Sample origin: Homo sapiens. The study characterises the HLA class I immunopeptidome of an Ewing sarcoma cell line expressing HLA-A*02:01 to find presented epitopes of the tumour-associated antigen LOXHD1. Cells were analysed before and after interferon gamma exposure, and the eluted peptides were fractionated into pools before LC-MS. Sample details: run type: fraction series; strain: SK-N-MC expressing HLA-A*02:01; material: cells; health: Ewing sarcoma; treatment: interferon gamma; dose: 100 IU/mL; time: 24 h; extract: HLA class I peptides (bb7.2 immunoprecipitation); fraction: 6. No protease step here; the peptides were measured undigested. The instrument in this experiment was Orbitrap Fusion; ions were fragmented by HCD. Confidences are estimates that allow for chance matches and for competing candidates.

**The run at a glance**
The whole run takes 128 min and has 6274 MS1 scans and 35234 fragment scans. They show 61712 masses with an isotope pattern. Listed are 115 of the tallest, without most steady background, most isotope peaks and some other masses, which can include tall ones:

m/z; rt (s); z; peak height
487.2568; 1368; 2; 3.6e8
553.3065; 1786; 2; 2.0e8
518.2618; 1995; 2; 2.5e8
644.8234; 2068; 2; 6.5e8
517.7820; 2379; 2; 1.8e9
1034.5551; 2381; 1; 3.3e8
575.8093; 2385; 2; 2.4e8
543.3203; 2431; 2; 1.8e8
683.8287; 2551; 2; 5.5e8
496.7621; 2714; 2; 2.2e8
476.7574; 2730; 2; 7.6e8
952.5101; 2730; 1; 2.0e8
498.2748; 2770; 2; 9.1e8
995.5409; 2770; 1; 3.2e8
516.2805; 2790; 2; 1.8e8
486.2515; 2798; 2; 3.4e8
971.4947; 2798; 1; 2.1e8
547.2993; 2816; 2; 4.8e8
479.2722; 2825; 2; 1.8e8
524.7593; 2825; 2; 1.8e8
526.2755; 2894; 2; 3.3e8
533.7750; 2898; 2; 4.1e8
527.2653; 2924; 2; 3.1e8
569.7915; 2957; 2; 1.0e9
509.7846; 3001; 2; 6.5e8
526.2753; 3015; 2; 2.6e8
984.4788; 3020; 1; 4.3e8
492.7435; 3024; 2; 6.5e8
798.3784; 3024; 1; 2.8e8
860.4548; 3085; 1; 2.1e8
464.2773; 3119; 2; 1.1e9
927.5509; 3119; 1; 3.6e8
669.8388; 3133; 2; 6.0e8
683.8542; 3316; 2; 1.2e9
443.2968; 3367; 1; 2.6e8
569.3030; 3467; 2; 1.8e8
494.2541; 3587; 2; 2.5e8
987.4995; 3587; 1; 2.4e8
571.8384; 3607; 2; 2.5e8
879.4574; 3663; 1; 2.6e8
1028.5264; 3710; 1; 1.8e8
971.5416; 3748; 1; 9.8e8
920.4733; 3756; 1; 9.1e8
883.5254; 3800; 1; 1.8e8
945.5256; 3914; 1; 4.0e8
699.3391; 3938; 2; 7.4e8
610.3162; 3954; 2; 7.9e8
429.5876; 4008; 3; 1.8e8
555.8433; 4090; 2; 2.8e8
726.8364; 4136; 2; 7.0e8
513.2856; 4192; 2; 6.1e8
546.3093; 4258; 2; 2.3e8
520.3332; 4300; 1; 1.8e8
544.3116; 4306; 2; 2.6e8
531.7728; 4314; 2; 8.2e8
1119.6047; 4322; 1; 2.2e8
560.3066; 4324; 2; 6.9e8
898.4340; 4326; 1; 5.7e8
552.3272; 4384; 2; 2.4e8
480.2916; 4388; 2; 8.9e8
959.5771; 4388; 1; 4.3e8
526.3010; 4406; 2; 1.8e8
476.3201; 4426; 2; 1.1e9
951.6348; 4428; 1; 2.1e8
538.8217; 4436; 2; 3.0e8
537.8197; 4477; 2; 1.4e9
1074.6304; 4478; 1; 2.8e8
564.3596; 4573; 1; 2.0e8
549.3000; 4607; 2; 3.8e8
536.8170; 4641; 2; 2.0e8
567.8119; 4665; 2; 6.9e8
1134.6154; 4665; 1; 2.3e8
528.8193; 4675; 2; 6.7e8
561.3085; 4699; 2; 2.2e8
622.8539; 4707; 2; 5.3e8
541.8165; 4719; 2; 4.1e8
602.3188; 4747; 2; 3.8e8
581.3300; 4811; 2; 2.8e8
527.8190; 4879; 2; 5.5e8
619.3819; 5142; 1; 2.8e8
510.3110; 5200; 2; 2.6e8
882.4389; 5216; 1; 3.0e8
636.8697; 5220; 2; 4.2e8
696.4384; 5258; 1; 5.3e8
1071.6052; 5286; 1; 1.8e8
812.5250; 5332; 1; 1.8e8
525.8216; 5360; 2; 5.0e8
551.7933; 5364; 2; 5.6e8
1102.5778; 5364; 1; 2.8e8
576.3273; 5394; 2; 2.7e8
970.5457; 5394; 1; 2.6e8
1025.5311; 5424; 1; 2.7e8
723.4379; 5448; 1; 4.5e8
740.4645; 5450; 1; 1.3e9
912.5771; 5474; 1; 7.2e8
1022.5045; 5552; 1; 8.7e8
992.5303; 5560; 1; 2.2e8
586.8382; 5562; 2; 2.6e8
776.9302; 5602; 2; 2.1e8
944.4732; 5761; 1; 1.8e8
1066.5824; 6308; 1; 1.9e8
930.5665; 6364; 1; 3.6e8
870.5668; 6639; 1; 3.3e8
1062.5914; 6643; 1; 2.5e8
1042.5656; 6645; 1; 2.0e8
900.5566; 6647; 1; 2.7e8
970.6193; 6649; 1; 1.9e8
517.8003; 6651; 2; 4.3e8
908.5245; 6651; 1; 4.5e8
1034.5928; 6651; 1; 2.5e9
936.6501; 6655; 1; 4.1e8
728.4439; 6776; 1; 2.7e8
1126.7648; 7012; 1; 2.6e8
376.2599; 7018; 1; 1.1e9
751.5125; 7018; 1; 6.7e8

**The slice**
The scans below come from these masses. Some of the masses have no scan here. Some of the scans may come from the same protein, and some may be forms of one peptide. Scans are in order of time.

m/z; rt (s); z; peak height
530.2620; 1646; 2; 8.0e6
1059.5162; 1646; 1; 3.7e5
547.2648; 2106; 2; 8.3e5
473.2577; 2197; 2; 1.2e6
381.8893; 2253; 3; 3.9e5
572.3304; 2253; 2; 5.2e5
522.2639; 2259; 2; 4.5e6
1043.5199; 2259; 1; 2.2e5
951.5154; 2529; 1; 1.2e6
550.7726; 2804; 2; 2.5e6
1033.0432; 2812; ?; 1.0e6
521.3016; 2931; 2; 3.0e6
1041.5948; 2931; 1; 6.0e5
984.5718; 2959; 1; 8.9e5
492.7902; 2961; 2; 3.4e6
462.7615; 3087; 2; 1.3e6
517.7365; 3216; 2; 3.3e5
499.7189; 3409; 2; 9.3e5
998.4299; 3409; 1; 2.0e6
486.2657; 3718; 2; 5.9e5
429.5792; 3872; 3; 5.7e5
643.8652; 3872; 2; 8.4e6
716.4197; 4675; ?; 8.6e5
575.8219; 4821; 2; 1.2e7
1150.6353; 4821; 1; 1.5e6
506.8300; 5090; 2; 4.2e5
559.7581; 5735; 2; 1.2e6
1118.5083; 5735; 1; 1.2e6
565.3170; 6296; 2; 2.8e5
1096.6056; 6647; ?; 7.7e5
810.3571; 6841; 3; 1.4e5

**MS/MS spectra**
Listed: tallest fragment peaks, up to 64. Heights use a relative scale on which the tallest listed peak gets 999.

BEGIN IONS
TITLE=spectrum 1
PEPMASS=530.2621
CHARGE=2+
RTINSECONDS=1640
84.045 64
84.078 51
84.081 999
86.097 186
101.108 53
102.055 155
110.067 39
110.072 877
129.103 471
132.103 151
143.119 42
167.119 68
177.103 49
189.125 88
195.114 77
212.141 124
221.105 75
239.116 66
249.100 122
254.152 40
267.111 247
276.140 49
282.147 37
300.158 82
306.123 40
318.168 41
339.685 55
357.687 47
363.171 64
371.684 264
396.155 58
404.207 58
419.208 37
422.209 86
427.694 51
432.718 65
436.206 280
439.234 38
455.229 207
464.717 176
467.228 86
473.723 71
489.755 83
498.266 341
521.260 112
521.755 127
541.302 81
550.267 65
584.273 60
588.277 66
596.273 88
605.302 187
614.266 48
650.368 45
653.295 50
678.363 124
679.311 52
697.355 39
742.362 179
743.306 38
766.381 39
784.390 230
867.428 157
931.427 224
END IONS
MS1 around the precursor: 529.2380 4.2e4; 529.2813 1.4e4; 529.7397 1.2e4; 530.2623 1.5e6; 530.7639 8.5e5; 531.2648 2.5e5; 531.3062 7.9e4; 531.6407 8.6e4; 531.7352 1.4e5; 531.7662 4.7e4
Call: KM[Oxidation]SLEHEGL
Confidence: 99%
Protein: Zinc finger protein 460 (ZNF460, Q14592)
Identified fragments: 84.045: immonium E-H2O | 84.081: immonium K-NH3 | 86.097: immonium L/I | 101.108: a1 | 102.055: immonium E | 110.072: immonium H | 132.103: y1 | 189.125: y2 | 212.141: b2-CH4SO | 239.116: int EH-CO | 249.100: int EH-H2O | 267.111: int EH | 276.140: b2 | 300.158: y3-H2O | 318.168: y3 | 363.171: b3 | 371.684: b6²⁺ | 396.155: int EHE | 427.694: b7-NH3²⁺ | 436.206: b7²⁺ | 455.229: y4 | 464.717: b8²⁺ | 467.228: int SLEH | 498.266: precursor-CH4SO²⁺ | 521.260: precursor-H2O²⁺ | 521.755: precursor-NH3²⁺ | 541.302: b5-CH4SO | 584.273: y5 | 588.277: b5-NH3 | 605.302: b5 | 678.363: b6-CH4SO | 697.355: y6 | 742.362: b6 | 766.381: y7-H2O | 784.390: y7 | 867.428: y8-CH4SO | 931.427: y8

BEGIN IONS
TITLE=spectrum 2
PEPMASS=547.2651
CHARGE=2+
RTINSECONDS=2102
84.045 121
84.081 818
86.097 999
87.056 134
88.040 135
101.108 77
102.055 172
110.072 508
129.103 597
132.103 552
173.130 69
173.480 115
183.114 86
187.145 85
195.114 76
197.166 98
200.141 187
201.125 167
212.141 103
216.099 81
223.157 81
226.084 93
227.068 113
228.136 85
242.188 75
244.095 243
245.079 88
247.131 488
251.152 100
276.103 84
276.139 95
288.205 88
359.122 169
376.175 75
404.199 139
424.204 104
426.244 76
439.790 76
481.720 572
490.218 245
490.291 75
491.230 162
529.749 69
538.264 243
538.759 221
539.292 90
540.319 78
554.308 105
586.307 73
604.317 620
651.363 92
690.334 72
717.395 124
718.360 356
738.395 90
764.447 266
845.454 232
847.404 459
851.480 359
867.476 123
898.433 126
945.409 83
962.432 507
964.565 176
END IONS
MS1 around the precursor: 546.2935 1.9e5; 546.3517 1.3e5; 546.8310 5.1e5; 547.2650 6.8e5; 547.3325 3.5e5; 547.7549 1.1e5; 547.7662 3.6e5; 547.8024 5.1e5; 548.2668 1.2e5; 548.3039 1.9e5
Call: KM[Oxidation]QSINEDL
Confidence: 99%
Protein: Activating signal cointegrator 1 complex subunit 3 (ASCC3, Q8N3C0)
Identified fragments: 84.045: immonium E-H2O | 84.081: immonium K-NH3 | 86.097: immonium L/I | 87.056: immonium N | 88.040: immonium D | 101.108: a1 | 102.055: immonium E | 132.103: y1 | 173.130: int SI-CO | 183.114: int SI-H2O | 200.141: int IN-CO | 201.125: int SI | 212.141: b2-CH4SO | 216.099: int QS | 226.084: int NE-H2O | 227.068: int ED-H2O | 228.136: int IN | 244.095: int NE | 245.079: int ED | 247.131: y2 | 276.103: int M[Oxidation]Q | 276.139: b2 | 359.122: int NED | 376.175: y3 | 404.199: b3 | 424.204: b7²⁺ | 481.720: b8²⁺ | 490.218: y4 | 491.230: b4 | 538.264: precursor-H2O²⁺ | 538.759: precursor-NH3²⁺ | 540.319: b5-CH4SO | 586.307: b5-H2O | 604.317: b5 | 690.334: y6 | 718.360: b6 | 847.404: b7 | 898.433: b8-CH4SO | 945.409: b8-NH3 | 962.432: b8

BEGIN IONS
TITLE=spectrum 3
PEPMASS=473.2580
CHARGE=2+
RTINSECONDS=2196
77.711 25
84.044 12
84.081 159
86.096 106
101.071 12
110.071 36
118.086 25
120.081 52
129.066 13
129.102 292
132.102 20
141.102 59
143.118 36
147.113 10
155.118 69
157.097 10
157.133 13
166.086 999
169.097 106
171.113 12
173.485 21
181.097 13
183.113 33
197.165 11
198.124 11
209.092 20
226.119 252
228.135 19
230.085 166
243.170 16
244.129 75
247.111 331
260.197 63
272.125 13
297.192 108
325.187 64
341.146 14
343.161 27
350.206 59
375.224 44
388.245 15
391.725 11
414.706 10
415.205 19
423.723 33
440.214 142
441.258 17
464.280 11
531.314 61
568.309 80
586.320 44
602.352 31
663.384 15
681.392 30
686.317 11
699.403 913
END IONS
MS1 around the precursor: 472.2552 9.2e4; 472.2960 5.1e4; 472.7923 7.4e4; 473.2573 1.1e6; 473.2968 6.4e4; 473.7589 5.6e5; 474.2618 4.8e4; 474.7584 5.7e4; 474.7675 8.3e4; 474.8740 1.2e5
Call: VM[Oxidation]PAGVDKI
Confidence: 99%
Protein: Nuclear pore complex protein Nup205 (NUP205, Q92621)
Identified fragments: 84.081: immonium K-NH3 | 86.096: immonium L/I | 132.102: y1 | 183.113: b2-CH4SO | 226.119: int PAG | 228.135: int AGV | 243.170: y2-NH3 | 247.111: b2 | 260.197: y2 | 272.125: int GVD | 325.187: int PAGV | 343.161: int AGVD | 350.206: y7²⁺ | 375.224: y3 | 391.725: y8-CH4SO²⁺ | 415.205: b4 | 423.723: y8²⁺ | 440.214: int PAGVD | 441.258: precursor-CH4SO²⁺ | 531.314: y5 | 568.309: int PAGVDK | 602.352: y6 | 681.392: y7-H2O | 686.317: b7 | 699.403: y7

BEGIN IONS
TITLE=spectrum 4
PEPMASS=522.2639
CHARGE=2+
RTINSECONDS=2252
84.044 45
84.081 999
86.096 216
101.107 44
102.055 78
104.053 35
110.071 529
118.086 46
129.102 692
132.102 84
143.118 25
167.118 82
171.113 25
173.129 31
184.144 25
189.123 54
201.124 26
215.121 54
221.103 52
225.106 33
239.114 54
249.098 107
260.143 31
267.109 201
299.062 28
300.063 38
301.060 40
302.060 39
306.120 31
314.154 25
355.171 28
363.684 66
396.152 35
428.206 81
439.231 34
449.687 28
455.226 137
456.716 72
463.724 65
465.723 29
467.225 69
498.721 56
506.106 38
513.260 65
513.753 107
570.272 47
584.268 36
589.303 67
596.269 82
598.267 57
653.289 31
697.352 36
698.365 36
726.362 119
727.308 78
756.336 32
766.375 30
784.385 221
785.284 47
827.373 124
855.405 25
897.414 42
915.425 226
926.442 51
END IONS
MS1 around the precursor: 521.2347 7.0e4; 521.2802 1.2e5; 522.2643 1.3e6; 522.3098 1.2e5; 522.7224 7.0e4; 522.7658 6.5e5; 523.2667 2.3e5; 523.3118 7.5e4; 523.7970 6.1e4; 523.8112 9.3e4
Against scan 1, this peptide measures about 16.00 Da lighter. The peaks in common include that scan's y1, y2, y4, y5, y6 and y7. Shifted by that mass, divided by the ion's charge: scan 1's b2 to 260.143, b5 to 589.303, b6 to 726.362, b6²⁺ to 363.684, b7²⁺ to 428.206.
Call: KMSLEHEGL
Confidence: 99%
Protein: Zinc finger protein 460 (ZNF460, Q14592)
Identified fragments: 84.044: immonium E-H2O | 84.081: immonium K-NH3 | 86.096: immonium L/I | 101.107: a1 | 102.055: immonium E | 104.053: immonium M | 110.071: immonium H | 132.102: y1 | 171.113: y2-H2O | 189.123: y2 | 260.143: b2 | 355.171: b6-NH3²⁺ | 363.684: b6²⁺ | 396.152: int EHE | 428.206: b7²⁺ | 455.226: y4 | 456.716: b8²⁺ | 467.225: int SLEH | 513.260: precursor-H2O²⁺ | 513.753: precursor-NH3²⁺ | 584.268: y5 | 589.303: b5 | 697.352: y6 | 698.365: a6 | 726.362: b6 | 766.375: y7-H2O | 784.385: y7 | 855.405: b7 | 897.414: y8-H2O | 915.425: y8

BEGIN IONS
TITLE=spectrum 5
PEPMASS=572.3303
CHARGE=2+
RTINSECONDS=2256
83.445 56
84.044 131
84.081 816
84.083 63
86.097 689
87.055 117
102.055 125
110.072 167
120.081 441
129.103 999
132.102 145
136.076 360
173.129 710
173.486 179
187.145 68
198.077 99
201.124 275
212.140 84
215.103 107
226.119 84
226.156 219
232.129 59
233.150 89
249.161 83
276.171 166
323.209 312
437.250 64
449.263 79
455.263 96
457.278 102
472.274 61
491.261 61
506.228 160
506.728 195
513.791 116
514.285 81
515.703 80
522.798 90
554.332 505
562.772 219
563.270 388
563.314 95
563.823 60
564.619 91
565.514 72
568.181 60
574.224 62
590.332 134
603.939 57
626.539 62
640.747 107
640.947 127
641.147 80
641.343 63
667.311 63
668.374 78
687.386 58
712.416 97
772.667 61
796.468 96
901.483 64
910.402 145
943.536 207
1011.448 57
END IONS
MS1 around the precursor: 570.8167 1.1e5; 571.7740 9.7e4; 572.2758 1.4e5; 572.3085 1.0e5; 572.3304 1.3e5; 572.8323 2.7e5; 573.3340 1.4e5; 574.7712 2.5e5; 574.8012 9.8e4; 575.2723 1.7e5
Call: SLFKNPPKNV
Confidence: 99%
Protein: Nuclear pore complex protein Nup205 (NUP205, Q92621)
Identified fragments: 84.081: immonium K-NH3 | 86.097: immonium L/I | 87.055: immonium N | 120.081: immonium F | 173.129: a2 | 201.124: b2 | 215.103: y2-NH3 | 232.129: y2 | 323.209: int PPK | 437.250: int KNPP | 457.278: y4 | 472.274: y8²⁺ | 513.791: b9²⁺ | 554.332: y5 | 563.823: precursor-NH3²⁺ | 590.332: b5 | 668.374: y6 | 687.386: b6 | 796.468: y7 | 943.536: y8

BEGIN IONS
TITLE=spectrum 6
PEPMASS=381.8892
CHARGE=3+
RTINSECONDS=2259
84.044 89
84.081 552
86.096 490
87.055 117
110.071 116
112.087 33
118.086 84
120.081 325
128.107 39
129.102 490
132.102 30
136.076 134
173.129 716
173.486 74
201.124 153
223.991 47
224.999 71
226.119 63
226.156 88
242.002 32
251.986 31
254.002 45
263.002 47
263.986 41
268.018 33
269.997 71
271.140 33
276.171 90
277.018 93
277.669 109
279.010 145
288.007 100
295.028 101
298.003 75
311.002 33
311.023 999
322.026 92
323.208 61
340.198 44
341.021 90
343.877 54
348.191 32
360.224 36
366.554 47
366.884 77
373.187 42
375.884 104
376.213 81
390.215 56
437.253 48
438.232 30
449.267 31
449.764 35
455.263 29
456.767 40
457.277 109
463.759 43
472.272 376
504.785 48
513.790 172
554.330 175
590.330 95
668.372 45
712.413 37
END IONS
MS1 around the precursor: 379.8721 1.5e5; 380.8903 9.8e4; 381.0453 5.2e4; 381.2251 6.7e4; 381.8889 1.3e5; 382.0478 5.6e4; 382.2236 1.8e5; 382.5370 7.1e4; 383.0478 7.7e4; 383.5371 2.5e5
The same neutral mass as scan 5, at another charge and at about the same time. The peaks in common include scan 5's b2, b5, b9²⁺, y4, y5, y6 and y8²⁺.
Call: SLFKNPPKNV
Confidence: 99%
Protein: Nuclear pore complex protein Nup205 (NUP205, Q92621)
Identified fragments: 84.081: immonium K-NH3 | 86.096: immonium L/I | 87.055: immonium N | 118.086: y1 | 120.081: immonium F | 173.129: a2 | 201.124: b2 | 226.156: int PK | 276.171: int FK | 277.669: y5²⁺ | 323.208: int PPK | 340.198: int KNP | 348.191: b3 | 360.224: y3 | 375.884: precursor-H2O³⁺ | 376.213: precursor-NH3³⁺ | 390.215: int FKN | 437.253: int KNPP | 456.767: b8²⁺ | 457.277: y4 | 463.759: y8-NH3²⁺ | 472.272: y8²⁺ | 504.785: b9-H2O²⁺ | 513.790: b9²⁺ | 554.330: y5 | 590.330: b5 | 668.372: y6

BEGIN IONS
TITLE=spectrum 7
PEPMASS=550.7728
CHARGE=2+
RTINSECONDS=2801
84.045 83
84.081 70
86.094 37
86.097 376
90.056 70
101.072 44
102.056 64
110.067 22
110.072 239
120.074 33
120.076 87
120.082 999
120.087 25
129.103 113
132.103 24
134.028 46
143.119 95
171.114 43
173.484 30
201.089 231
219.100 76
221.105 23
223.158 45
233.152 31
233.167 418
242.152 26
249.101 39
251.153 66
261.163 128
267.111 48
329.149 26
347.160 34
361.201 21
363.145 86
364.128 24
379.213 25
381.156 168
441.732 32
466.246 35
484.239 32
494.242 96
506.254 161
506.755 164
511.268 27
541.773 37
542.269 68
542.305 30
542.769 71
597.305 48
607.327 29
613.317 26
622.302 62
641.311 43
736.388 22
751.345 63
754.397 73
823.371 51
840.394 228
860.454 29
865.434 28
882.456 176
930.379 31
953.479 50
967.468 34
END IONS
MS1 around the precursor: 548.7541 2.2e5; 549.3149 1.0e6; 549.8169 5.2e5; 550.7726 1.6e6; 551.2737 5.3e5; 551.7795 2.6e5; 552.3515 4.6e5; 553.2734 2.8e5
Call: FLNEHLQEA
Confidence: 99%
Protein: Activating signal cointegrator 1 complex subunit 3 (ASCC3, Q8N3C0)
Identified fragments: 84.045: immonium E-H2O | 86.097: immonium L/I | 90.056: y1 | 101.072: immonium Q | 102.056: immonium E | 110.072: immonium H | 120.082: immonium F | 201.089: y2-H2O | 219.100: y2 | 223.158: int HL-CO | 233.167: a2 | 242.152: int LQ | 249.101: int EH-H2O | 251.153: int HL | 261.163: b2 | 267.111: int EH | 329.149: y3-H2O | 347.160: y3 | 363.145: int NEH-H2O | 379.213: int HLQ | 381.156: int NEH | 441.732: b7²⁺ | 494.242: int LNEH | 506.254: b8²⁺ | 506.755: b8²⁺+i | 541.773: precursor-H2O²⁺ | 542.269: precursor-NH3²⁺ | 542.769: precursor-NH3²⁺+i | 597.305: y5 | 613.317: a5 | 641.311: b5 | 736.388: b6-H2O | 754.397: b6 | 823.371: y7-NH3 | 840.394: y7 | 865.434: b7-NH3 | 882.456: b7 | 953.479: y8

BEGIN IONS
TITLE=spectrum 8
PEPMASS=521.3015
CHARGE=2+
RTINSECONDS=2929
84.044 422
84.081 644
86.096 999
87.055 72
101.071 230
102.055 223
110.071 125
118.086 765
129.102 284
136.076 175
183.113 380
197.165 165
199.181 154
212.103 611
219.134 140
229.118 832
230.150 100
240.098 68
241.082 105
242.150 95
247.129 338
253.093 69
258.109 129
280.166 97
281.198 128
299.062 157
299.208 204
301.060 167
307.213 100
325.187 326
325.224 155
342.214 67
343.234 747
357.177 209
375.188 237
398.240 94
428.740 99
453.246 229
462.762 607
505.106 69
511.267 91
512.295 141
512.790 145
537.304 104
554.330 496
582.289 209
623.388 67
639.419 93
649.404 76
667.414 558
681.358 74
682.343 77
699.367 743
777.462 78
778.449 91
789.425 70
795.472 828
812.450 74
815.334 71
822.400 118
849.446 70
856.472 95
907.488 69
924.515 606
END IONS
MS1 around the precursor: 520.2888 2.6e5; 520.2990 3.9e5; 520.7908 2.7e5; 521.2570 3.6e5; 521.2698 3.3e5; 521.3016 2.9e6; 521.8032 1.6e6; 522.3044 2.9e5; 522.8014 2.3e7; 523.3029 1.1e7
Call: KTLPNIQEV
Confidence: 99%
Protein: Myotubularin-related protein 10 (MTMR10, Q9NXD2)
Identified fragments: 84.044: immonium E-H2O | 84.081: immonium K-NH3 | 86.096: immonium L/I | 87.055: immonium N | 101.071: immonium Q | 102.055: immonium E | 118.086: y1 | 212.103: int PN | 229.118: y2-H2O | 230.150: b2 | 240.098: int QE-H2O | 242.150: int IQ | 247.129: y2 | 258.109: int QE | 325.187: int LPN | 325.224: b3-H2O | 343.234: b3 | 357.177: y3-H2O | 375.188: y3 | 398.240: b7²⁺ | 453.246: int PNIQ | 462.762: b8²⁺ | 512.295: precursor-H2O²⁺ | 512.790: precursor-NH3²⁺ | 537.304: b5-NH3 | 554.330: b5 | 582.289: int PNIQE | 639.419: a6 | 649.404: b6-H2O | 667.414: b6 | 681.358: y6-H2O | 682.343: y6-NH3 | 699.367: y6 | 777.462: b7-H2O | 778.449: b7-NH3 | 795.472: b7 | 812.450: y7 | 907.488: b8-NH3 | 924.515: b8

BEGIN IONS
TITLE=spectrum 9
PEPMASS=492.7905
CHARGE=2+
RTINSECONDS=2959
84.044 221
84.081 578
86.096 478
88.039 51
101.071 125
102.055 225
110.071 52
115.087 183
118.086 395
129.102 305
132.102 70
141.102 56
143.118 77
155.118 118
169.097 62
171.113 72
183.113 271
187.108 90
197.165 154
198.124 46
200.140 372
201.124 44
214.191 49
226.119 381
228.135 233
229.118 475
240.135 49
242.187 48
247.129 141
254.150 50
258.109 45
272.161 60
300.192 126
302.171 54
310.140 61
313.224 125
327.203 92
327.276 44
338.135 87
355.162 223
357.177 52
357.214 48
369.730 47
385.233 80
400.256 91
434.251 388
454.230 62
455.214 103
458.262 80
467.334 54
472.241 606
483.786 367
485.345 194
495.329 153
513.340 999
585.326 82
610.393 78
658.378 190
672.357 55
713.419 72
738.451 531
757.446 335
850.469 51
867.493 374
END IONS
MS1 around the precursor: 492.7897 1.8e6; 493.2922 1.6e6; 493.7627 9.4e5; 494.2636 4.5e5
Call: KIASLPQEV
Confidence: 99%
Protein: Regulation of nuclear pre-mRNA domain-containing protein 1B (RPRD1B, Q9NQG5)
Identified fragments: 84.044: immonium E-H2O | 84.081: immonium K-NH3 | 86.096: immonium L/I | 101.071: immonium Q | 102.055: immonium E | 118.086: y1 | 183.113: int SL-H2O | 198.124: int PQ-CO | 201.124: int SL | 214.191: a2 | 226.119: int PQ | 229.118: y2-H2O | 242.187: b2 | 247.129: y2 | 254.150: int IAS-H2O | 258.109: int QE | 272.161: int IAS | 313.224: b3 | 355.162: int PQE | 357.177: y3-H2O | 369.730: b7²⁺ | 400.256: b4 | 434.251: b8²⁺ | 454.230: y4-H2O | 455.214: y4-NH3 | 472.241: y4 | 483.786: precursor-H2O²⁺ | 485.345: a5 | 495.329: b5-H2O | 513.340: b5 | 585.326: y5 | 610.393: b6 | 672.357: y6 | 738.451: b7 | 850.469: b8-NH3 | 867.493: b8

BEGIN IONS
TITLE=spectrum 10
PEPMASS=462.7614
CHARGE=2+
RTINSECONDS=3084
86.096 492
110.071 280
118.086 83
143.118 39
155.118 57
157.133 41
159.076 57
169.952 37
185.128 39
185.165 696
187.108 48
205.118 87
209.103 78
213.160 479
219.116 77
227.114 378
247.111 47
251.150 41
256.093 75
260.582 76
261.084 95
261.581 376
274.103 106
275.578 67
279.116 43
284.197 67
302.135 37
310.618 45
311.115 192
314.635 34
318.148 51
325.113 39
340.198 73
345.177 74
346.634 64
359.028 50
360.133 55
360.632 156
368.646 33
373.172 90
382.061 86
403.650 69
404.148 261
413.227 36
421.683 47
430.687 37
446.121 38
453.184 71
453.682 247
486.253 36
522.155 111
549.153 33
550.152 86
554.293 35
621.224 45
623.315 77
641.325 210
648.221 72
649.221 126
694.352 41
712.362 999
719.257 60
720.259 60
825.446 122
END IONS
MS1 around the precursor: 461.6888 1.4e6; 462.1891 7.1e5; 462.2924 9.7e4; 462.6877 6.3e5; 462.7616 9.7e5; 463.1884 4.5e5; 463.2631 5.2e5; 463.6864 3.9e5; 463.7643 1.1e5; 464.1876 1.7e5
Call: VLASDVIHA
Confidence: 99%
Protein: Serine/threonine-protein kinase MRCK alpha (CDC42BPA, Q5VT25) (or a close relative)
Identified fragments: 86.096: immonium L/I | 110.071: immonium H | 157.133: int LA-CO | 159.076: int AS | 185.128: int LA | 185.165: a2 | 209.103: y2-H2O | 213.160: b2 | 227.114: y2 | 251.150: int IH | 256.093: int ASD-H2O | 274.103: int ASD | 284.197: b3 | 302.135: int SDV | 340.198: y3 | 373.172: int ASDV | 413.227: y8²⁺ | 486.253: b5 | 554.293: y5 | 623.315: y6-H2O | 641.325: y6 | 694.352: y7-H2O | 712.362: y7 | 825.446: y8

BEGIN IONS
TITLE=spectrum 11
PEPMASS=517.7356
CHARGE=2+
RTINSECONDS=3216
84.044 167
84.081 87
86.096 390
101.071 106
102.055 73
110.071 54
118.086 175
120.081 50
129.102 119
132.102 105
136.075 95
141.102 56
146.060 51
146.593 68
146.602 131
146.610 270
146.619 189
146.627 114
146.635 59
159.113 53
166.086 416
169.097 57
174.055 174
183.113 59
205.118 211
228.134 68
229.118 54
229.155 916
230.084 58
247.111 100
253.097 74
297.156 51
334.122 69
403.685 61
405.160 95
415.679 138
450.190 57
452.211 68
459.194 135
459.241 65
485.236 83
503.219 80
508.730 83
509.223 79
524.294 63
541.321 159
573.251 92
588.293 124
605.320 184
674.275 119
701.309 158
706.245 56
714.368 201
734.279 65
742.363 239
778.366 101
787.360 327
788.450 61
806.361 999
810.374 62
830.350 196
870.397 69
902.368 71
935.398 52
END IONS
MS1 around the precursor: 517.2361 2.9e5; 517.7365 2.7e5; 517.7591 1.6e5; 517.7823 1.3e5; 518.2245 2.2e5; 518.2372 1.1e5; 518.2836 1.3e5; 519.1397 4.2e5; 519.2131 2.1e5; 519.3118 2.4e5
Call: WM[Oxidation]APAQESV
Confidence: 90%
Protein: Zinc finger protein 460 (ZNF460, Q14592)
Identified fragments: 84.044: immonium E-H2O | 101.071: immonium Q | 102.055: immonium E | 118.086: y1 | 205.118: y2 | 334.122: b2 | 405.160: b3 | 508.730: precursor-H2O²⁺ | 509.223: precursor-NH3²⁺ | 573.251: b5 | 701.309: b6 | 830.350: b7

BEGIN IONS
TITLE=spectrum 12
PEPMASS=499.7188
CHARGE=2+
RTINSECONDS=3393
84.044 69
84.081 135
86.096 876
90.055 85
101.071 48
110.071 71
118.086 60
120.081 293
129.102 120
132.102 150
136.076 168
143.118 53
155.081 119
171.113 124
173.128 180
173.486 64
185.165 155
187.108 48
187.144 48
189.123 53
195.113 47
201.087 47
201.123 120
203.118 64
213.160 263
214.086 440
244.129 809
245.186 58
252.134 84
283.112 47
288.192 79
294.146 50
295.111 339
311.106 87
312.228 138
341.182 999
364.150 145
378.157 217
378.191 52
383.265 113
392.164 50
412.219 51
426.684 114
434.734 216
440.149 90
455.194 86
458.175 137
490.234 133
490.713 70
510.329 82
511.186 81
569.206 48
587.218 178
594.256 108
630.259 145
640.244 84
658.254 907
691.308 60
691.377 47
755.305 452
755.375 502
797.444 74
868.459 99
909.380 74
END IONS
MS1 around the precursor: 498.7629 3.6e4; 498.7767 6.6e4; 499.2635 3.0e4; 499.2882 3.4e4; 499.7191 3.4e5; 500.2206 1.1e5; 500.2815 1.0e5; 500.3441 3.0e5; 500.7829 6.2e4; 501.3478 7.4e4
Call: FM[Oxidation]YEAPPGA
Confidence: 99%
Protein: Corepressor interacting with RBPJ 1 (CIR1, Q86X95)
Identified fragments: 84.044: immonium E-H2O | 90.055: y1 | 120.081: immonium F | 136.076: immonium Y | 155.081: int PG | 195.113: int PP | 201.087: int EA | 244.129: y3 | 252.134: int PPG | 283.112: int M[Oxidation]Y-CO | 295.111: b2 | 311.106: int M[Oxidation]Y | 341.182: y4 | 364.150: int YEA | 412.219: y5 | 440.149: int M[Oxidation]YE | 458.175: b3 | 490.713: precursor-H2O²⁺ | 511.186: int M[Oxidation]YEA | 569.206: b4-H2O | 587.218: b4 | 594.256: b5-CH4SO | 630.259: a5 | 640.244: b5-H2O | 658.254: b5 | 691.308: b6-CH4SO | 755.305: b6 | 909.380: b8

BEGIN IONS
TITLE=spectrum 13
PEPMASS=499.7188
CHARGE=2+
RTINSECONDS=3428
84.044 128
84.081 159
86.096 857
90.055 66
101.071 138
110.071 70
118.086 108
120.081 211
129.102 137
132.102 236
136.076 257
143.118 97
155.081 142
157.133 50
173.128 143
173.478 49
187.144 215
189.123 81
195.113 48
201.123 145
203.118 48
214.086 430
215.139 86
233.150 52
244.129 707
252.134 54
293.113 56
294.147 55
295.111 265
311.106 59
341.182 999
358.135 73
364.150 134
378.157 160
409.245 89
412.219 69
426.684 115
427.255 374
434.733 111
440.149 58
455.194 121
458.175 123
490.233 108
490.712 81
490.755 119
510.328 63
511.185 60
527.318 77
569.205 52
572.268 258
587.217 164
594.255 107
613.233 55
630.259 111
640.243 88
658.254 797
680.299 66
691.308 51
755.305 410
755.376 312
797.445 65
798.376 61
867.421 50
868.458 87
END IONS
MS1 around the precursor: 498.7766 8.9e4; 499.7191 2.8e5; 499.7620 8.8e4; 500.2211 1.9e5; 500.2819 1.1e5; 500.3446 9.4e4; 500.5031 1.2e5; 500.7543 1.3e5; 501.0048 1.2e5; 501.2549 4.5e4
Same precursor as scan 12. Shared peaks include that scan's b3, b4, b5, b6, y1, y3, y4 and y5.
Call: FM[Oxidation]YEAPPGA
Confidence: 99%
Protein: Corepressor interacting with RBPJ 1 (CIR1, Q86X95)
Identified fragments: 84.044: immonium E-H2O | 90.055: y1 | 120.081: immonium F | 136.076: immonium Y | 244.129: y3 | 252.134: int PPG | 295.111: b2 | 341.182: y4 | 364.150: int YEA | 412.219: y5 | 440.149: int M[Oxidation]YE | 458.175: b3 | 490.712: precursor-H2O²⁺ | 511.185: int M[Oxidation]YEA | 569.205: b4-H2O | 587.217: b4 | 594.255: b5-CH4SO | 630.259: a5 | 640.243: b5-H2O | 658.254: b5 | 691.308: b6-CH4SO | 755.305: b6

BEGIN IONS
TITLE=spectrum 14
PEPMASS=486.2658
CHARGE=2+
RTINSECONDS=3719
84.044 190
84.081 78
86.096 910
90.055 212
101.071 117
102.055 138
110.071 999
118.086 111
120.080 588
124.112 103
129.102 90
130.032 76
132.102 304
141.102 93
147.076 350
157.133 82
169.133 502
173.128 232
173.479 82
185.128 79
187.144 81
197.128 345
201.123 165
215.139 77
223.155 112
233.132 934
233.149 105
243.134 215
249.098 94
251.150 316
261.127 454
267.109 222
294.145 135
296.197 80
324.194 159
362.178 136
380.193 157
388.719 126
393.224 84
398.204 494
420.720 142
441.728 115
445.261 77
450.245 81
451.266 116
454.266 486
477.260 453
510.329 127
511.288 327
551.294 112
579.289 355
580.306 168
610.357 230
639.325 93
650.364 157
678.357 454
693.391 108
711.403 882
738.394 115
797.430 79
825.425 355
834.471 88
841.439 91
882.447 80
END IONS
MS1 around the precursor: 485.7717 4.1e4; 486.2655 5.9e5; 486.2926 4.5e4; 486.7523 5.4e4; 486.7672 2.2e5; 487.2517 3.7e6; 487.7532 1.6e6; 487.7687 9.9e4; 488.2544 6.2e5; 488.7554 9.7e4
Call: M[Oxidation]LTVLHEI
Confidence: 99%
Protein: Activating signal cointegrator 1 complex subunit 3 (ASCC3, Q8N3C0)
Identified fragments: 84.044: immonium E-H2O | 86.096: immonium L/I | 102.055: immonium E | 110.071: immonium H | 132.102: y1 | 173.128: int TV-CO | 187.144: int LT-CO | 197.128: b2-CH4SO | 201.123: int TV | 215.139: int LT | 223.155: int LH-CO | 233.132: a2 | 243.134: y2-H2O | 249.098: int HE-H2O | 251.150: int LH | 261.127: b2 | 267.109: int HE | 362.178: b3 | 380.193: y3-H2O | 398.204: y3 | 420.720: b7²⁺ | 451.266: int TVLH | 454.266: precursor-CH4SO²⁺ | 477.260: precursor-H2O²⁺ | 510.329: b5-CH4SO | 511.288: y4 | 610.357: y5 | 693.391: y6-H2O | 711.403: y6

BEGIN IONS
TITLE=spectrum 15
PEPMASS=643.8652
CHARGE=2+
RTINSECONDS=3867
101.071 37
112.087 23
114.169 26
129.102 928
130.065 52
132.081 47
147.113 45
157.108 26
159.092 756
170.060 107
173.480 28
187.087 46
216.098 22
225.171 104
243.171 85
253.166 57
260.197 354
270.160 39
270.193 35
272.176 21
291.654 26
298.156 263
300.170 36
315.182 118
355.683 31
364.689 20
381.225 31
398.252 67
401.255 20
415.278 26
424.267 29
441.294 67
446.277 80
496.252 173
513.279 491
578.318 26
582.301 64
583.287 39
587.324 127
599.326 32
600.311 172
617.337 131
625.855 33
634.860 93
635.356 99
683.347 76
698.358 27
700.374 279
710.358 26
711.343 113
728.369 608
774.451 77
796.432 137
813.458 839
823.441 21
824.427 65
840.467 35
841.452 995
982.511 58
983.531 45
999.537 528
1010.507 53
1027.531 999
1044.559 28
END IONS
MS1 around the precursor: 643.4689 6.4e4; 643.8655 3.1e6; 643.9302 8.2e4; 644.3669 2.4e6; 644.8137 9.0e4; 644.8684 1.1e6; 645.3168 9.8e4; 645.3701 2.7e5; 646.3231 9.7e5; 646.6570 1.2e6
Call: RLQDSQLWKL
Confidence: 99%
Protein: Nuclear pore complex protein Nup205 (NUP205, Q92621)
Identified fragments: 101.071: immonium Q | 112.087: immonium R-NH3 | 159.092: immonium W | 216.098: int SQ | 243.171: y2-NH3 | 253.166: b2-NH3 | 260.197: y2 | 270.193: b2 | 272.176: int LW-CO | 291.654: b5-H2O²⁺ | 300.170: int LW | 315.182: int WK | 355.683: b6-H2O²⁺ | 364.689: b6²⁺ | 381.225: b3-NH3 | 398.252: b3 | 446.277: y3 | 496.252: b4-NH3 | 513.279: b4 | 578.318: b9²⁺ | 582.301: b5-H2O | 583.287: b5-NH3 | 600.311: b5 | 634.860: precursor-H2O²⁺ | 635.356: precursor-NH3²⁺ | 700.374: a6 | 710.358: b6-H2O | 711.343: b6-NH3 | 728.369: b6 | 774.451: y6 | 813.458: a7 | 823.441: b7-H2O | 824.427: b7-NH3 | 841.452: b7 | 999.537: a8 | 1010.507: b8-NH3 | 1027.531: b8

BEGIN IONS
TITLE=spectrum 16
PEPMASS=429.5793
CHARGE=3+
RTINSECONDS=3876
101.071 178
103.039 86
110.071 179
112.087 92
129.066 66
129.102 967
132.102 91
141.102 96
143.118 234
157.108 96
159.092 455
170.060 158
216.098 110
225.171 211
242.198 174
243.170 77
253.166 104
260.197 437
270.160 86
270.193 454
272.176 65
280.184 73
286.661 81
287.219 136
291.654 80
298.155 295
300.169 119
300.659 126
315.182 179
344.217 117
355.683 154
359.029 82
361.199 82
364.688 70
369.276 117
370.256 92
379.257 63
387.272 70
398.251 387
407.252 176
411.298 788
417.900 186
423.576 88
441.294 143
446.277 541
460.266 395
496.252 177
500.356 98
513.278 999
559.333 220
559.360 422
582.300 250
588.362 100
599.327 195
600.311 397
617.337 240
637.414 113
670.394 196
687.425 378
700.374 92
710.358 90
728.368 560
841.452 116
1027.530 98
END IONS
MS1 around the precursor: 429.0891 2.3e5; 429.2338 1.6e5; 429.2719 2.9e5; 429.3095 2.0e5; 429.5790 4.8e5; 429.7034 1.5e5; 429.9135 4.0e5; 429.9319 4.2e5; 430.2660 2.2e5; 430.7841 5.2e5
The same neutral mass as scan 15, at another charge and at about the same time. Shared peaks include scan 15's b4, b5, b6, b6²⁺, b7, b8, y2 and y3.
Call: RLQDSQLWKL
Confidence: 99%
Protein: Nuclear pore complex protein Nup205 (NUP205, Q92621)
Identified fragments: 101.071: immonium Q | 112.087: immonium R-NH3 | 132.102: y1 | 159.092: immonium W | 216.098: int SQ | 242.198: a2 | 243.170: y2-NH3 | 253.166: b2-NH3 | 260.197: y2 | 270.193: b2 | 272.176: int LW-CO | 280.184: y4²⁺ | 291.654: b5-H2O²⁺ | 300.169: int LW | 300.659: b5²⁺ | 315.182: int WK | 344.217: y5²⁺ | 355.683: b6-H2O²⁺ | 364.688: b6²⁺ | 370.256: a3 | 398.251: b3 | 423.576: precursor-H2O³⁺ | 446.277: y3 | 496.252: b4-NH3 | 513.278: b4 | 559.360: y4 | 582.300: b5-H2O | 600.311: b5 | 670.394: y5-NH3 | 687.425: y5 | 700.374: a6 | 710.358: b6-H2O | 728.368: b6 | 841.452: b7 | 1027.530: b8

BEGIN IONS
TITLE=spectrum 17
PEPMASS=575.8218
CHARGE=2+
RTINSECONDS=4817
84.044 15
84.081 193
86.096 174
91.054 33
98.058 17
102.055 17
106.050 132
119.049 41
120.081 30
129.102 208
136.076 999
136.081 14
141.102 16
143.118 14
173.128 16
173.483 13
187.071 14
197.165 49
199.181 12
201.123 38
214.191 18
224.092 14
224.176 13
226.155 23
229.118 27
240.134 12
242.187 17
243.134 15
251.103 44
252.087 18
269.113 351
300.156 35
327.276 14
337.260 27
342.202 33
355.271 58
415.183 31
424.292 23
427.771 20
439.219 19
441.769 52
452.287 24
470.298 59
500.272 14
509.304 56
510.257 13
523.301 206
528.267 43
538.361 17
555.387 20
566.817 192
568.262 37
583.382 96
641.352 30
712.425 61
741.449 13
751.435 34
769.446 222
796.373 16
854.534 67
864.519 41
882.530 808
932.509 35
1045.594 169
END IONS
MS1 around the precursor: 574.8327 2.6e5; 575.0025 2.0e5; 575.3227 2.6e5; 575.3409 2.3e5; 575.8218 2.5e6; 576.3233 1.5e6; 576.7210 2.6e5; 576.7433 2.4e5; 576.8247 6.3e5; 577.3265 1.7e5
Call: KLLDIEGLYS
Confidence: 99%
Protein: Nuclear pore complex protein Nup205 (NUP205, Q92621)
Identified fragments: 84.044: immonium E-H2O | 84.081: immonium K-NH3 | 86.096: immonium L/I | 102.055: immonium E | 106.050: y1 | 136.076: immonium Y | 187.071: int EG | 201.123: int LD-CO | 214.191: a2 | 224.176: b2-H2O | 229.118: int LD | 242.187: b2 | 243.134: int IE | 251.103: y2-H2O | 269.113: y2 | 300.156: int IEG | 327.276: a3 | 337.260: b3-H2O | 342.202: int LLD | 355.271: b3 | 415.183: int DIEG | 439.219: y4 | 441.769: b8²⁺ | 452.287: b4-H2O | 470.298: b4 | 523.301: b9²⁺ | 555.387: a5 | 566.817: precursor-H2O²⁺ | 568.262: y5 | 583.382: b5 | 712.425: b6 | 741.449: a7 | 751.435: b7-H2O | 769.446: b7 | 796.373: y7 | 854.534: a8 | 864.519: b8-H2O | 882.530: b8 | 1045.594: b9

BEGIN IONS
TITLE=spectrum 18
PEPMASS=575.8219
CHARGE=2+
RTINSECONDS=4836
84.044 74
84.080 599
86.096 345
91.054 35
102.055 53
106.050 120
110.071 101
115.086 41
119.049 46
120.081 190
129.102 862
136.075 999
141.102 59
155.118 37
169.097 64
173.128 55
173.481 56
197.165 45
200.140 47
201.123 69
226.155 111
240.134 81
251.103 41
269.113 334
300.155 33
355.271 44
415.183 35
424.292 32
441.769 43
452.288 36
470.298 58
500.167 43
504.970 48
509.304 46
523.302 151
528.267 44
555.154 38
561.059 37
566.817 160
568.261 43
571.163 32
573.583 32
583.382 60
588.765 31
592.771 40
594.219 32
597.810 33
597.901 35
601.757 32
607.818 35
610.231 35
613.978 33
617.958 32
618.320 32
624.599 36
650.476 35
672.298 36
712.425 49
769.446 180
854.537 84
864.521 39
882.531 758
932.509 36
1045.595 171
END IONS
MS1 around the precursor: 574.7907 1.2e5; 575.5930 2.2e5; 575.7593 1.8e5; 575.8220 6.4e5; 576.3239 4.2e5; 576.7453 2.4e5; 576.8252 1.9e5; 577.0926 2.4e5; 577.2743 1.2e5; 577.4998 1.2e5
Same precursor as scan 17 and at about the same time. Shared peaks include scan 17's b7, b8, b8²⁺, b9, b9²⁺, y1, y2 and y5.
Call: KLLDIEGLYS
Confidence: 99%
Protein: Nuclear pore complex protein Nup205 (NUP205, Q92621)
Identified fragments: 84.044: immonium E-H2O | 84.080: immonium K-NH3 | 86.096: immonium L/I | 102.055: immonium E | 106.050: y1 | 136.075: immonium Y | 251.103: y2-H2O | 269.113: y2 | 300.155: int IEG | 355.271: b3 | 415.183: int DIEG | 441.769: b8²⁺ | 452.288: b4-H2O | 470.298: b4 | 523.302: b9²⁺ | 566.817: precursor-H2O²⁺ | 568.261: y5 | 583.382: b5 | 712.425: b6 | 769.446: b7 | 854.537: a8 | 864.521: b8-H2O | 882.531: b8 | 1045.595: b9

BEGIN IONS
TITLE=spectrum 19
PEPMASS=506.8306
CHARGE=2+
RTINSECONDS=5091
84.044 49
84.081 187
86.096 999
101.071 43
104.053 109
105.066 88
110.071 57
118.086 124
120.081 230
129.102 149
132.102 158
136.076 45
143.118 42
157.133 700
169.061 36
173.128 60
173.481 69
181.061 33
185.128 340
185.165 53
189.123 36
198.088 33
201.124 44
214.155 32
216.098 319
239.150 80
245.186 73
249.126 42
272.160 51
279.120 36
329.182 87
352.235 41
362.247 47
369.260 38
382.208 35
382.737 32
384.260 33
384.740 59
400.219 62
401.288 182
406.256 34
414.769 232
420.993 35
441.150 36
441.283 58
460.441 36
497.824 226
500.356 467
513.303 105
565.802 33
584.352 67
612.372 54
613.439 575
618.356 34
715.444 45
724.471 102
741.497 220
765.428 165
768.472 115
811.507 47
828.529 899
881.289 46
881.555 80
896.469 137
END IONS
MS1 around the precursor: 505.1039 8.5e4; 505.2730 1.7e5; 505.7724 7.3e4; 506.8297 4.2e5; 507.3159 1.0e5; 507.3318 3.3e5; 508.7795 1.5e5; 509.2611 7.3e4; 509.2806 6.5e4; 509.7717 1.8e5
Call: ALSQIVRLL
Confidence: 99%
Protein: Activating signal cointegrator 1 complex subunit 3 (ASCC3, Q8N3C0)
Identified fragments: 84.044: immonium Q-NH3 | 86.096: immonium L/I | 101.071: immonium Q | 132.102: y1 | 157.133: a2 | 173.128: int LS-CO | 185.128: b2 | 198.088: int SQ-H2O | 201.124: int LS | 216.098: int SQ | 245.186: y2 | 272.160: b3 | 329.182: int LSQ | 369.260: int IVR | 382.208: b4-H2O | 384.260: y3-NH3 | 384.740: b7²⁺ | 400.219: b4 | 401.288: y3 | 406.256: y7-NH3²⁺ | 414.769: y7²⁺ | 441.283: b8²⁺ | 497.824: precursor-H2O²⁺ | 500.356: y4 | 513.303: b5 | 612.372: b6 | 613.439: y5 | 724.471: y6-NH3 | 741.497: y6 | 768.472: b7 | 811.507: y7-NH3 | 828.529: y7 | 881.555: b8

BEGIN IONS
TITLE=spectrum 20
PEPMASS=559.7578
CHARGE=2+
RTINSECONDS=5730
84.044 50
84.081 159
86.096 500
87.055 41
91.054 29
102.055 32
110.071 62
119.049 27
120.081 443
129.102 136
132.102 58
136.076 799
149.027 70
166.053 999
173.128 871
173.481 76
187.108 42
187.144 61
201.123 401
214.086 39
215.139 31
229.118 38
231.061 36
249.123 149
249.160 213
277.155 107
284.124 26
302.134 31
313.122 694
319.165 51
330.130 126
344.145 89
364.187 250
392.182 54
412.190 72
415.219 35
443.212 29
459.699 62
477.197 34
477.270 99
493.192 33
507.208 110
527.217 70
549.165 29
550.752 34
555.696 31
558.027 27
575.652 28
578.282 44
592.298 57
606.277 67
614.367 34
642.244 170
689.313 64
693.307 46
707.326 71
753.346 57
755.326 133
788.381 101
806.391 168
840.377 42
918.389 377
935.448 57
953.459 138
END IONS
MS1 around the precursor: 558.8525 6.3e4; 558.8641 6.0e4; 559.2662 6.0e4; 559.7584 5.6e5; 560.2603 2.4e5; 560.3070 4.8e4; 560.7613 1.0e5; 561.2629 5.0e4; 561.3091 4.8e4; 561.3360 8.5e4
Call: SLYIDDVFM[Oxidation]
Confidence: 99%
Protein: Lactosylceramide 1,3-N-acetyl-beta-D-glucosaminyltransferase (B3GNT5, Q9BYG0)
Identified fragments: 86.096: immonium L/I | 102.055: y1-CH4SO | 120.081: immonium F | 136.076: immonium Y | 166.053: y1 | 173.128: a2 | 201.123: b2 | 229.118: int ID | 231.061: int DD | 249.123: y2-CH4SO | 249.160: int LY-CO | 277.155: int LY | 313.122: y2 | 330.130: int DDV | 344.145: int IDD | 364.187: b3 | 392.182: int YID | 412.190: y3 | 443.212: int IDDV | 477.197: int DDVF | 477.270: b4 | 507.208: int YIDD | 527.217: y4 | 550.752: precursor-H2O²⁺ | 592.298: b5 | 642.244: y5 | 689.313: b6-H2O | 707.326: b6 | 755.326: y6 | 788.381: b7-H2O | 806.391: b7 | 918.389: y7 | 935.448: b8-H2O | 953.459: b8

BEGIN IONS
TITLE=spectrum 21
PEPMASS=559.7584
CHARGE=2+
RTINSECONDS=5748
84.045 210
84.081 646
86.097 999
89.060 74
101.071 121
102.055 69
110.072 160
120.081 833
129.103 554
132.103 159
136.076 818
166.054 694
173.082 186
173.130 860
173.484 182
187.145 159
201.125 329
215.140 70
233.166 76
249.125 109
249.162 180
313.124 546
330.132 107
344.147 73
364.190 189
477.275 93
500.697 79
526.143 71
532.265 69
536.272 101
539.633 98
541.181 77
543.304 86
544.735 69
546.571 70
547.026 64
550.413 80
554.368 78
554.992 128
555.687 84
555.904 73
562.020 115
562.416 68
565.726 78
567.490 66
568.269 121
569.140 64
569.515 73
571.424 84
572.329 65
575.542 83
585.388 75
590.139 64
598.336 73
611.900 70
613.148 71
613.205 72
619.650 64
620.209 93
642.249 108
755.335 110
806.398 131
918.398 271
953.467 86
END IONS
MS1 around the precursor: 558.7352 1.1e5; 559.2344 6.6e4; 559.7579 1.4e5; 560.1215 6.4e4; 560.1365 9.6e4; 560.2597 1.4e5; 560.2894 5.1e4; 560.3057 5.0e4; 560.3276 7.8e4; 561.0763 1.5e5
Same precursor as scan 20 and at about the same time. Recurring here: scan 20's b4, b7, b8, y1, y2, y5, y6 and y7.
Call: SLYIDDVFM[Oxidation]
Confidence: 99%
Protein: Lactosylceramide 1,3-N-acetyl-beta-D-glucosaminyltransferase (B3GNT5, Q9BYG0)
Identified fragments: 86.097: immonium L/I | 102.055: y1-CH4SO | 120.081: immonium F | 136.076: immonium Y | 166.054: y1 | 173.130: a2 | 201.125: b2 | 249.125: y2-CH4SO | 313.124: y2 | 330.132: int DDV | 344.147: int IDD | 364.190: b3 | 477.275: b4 | 642.249: y5 | 755.335: y6 | 806.398: b7 | 918.398: y7 | 953.467: b8

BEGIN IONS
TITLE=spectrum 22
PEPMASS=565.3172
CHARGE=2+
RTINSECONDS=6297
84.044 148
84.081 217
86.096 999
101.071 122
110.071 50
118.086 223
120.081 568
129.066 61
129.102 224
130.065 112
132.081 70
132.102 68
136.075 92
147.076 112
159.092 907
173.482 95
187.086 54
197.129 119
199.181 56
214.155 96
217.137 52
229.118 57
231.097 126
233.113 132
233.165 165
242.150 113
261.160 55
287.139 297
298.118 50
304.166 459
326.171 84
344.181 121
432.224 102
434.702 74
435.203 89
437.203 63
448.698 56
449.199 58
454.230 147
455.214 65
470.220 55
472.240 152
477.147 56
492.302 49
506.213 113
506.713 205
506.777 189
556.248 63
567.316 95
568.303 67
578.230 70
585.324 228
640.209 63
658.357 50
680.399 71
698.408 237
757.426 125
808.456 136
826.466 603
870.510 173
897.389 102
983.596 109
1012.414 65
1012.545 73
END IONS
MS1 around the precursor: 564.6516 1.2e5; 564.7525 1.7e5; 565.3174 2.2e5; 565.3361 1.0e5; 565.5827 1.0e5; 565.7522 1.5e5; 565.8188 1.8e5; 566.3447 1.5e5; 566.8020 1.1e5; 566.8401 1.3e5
Call: QITEIIQWV
Confidence: 99%
Protein: Serine/threonine-protein kinase MRCK alpha (CDC42BPA, Q5VT25)
Identified fragments: 84.044: immonium E-H2O | 86.096: immonium L/I | 101.071: a1 | 118.086: y1 | 159.092: immonium W | 214.155: a2 | 231.097: int TE | 242.150: b2 | 304.166: y2 | 326.171: b3-NH3 | 344.181: int ITE | 432.224: y3 | 454.230: b4-H2O | 455.214: b4-NH3 | 472.240: b4 | 567.316: b5-H2O | 568.303: b5-NH3 | 585.324: b5 | 680.399: b6-H2O | 698.408: b6 | 808.456: b7-H2O | 826.466: b7 | 1012.545: b8

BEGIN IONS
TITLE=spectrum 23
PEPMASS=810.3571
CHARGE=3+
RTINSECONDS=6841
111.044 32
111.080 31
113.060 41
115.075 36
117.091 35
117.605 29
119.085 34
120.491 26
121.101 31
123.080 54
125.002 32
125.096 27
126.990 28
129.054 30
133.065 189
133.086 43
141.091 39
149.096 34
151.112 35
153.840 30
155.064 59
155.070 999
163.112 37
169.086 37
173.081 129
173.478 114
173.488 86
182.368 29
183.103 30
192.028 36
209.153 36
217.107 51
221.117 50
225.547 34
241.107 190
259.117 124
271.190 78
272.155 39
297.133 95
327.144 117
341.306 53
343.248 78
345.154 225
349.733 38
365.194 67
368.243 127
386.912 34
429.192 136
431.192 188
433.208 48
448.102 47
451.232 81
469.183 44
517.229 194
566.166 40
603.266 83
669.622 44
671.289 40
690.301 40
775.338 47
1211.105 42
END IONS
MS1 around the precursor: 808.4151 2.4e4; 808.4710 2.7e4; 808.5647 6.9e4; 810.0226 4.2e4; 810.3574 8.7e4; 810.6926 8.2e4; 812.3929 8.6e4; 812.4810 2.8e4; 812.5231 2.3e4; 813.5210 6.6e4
Call: no reliable match

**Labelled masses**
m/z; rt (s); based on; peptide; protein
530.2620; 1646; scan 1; KM[Oxidation]SLEHEGL; ZNF460
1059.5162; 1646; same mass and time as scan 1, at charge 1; KM[Oxidation]SLEHEGL; ZNF460
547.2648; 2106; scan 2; KM[Oxidation]QSINEDL; ASCC3
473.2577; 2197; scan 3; VM[Oxidation]PAGVDKI; NUP205
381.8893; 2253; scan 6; SLFKNPPKNV; NUP205
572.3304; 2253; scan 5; SLFKNPPKNV; NUP205
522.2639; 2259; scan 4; KMSLEHEGL; ZNF460
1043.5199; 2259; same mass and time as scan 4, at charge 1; KMSLEHEGL; ZNF460
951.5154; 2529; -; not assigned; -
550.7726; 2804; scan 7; FLNEHLQEA; ASCC3
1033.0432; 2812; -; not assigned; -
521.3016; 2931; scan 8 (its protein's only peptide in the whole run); KTLPNIQEV; MTMR10 (rests on one peptide)
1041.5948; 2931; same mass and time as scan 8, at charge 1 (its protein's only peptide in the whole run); KTLPNIQEV; MTMR10 (rests on one peptide)
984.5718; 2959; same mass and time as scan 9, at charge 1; KIASLPQEV; RPRD1B
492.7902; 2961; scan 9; KIASLPQEV; RPRD1B
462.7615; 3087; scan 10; VLASDVIHA; CDC42BPA (or a close relative)
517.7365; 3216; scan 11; WM[Oxidation]APAQESV; ZNF460
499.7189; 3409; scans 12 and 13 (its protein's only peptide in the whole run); FM[Oxidation]YEAPPGA; CIR1 (rests on one peptide)
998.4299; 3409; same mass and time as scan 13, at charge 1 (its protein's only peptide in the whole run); FM[Oxidation]YEAPPGA; CIR1 (rests on one peptide)
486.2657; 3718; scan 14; M[Oxidation]LTVLHEI; ASCC3
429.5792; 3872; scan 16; RLQDSQLWKL; NUP205
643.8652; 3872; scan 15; RLQDSQLWKL; NUP205
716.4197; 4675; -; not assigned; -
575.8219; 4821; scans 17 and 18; KLLDIEGLYS; NUP205
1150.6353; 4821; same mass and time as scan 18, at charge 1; KLLDIEGLYS; NUP205
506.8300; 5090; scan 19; ALSQIVRLL; ASCC3
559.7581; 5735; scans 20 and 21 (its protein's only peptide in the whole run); SLYIDDVFM[Oxidation]; B3GNT5 (rests on one peptide)
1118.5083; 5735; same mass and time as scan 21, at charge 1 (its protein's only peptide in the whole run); SLYIDDVFM[Oxidation]; B3GNT5 (rests on one peptide)
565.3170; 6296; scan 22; QITEIIQWV; CDC42BPA
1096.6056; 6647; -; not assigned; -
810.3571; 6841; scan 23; not assigned; -

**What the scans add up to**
- Scans 1, 4 and 11: 2 peptides of Zinc finger protein 460 (ZNF460, Q14592). These scans cover residues 5-13 and 121-129 of its 562 residues.
- Scans 2, 7, 14 and 19: 4 peptides of Activating signal cointegrator 1 complex subunit 3 (ASCC3, Q8N3C0). These scans cover residues 62-70, 199-207, 510-517 and 600-608 of its 2202 residues.
- Scans 3, 5, 6, 15, 16, 17 and 18: 4 peptides of Nuclear pore complex protein Nup205 (NUP205, Q92621). These scans cover residues 52-61, 313-322, 1858-1866 and 1978-1987 of its 2012 residues.
- Scans 10 and 22: 2 peptides of Serine/threonine-protein kinase MRCK alpha (CDC42BPA, Q5VT25). These scans cover residues 820-828 and 1146-1154 of its 1732 residues. 1 of the peptides could also come from a close relative.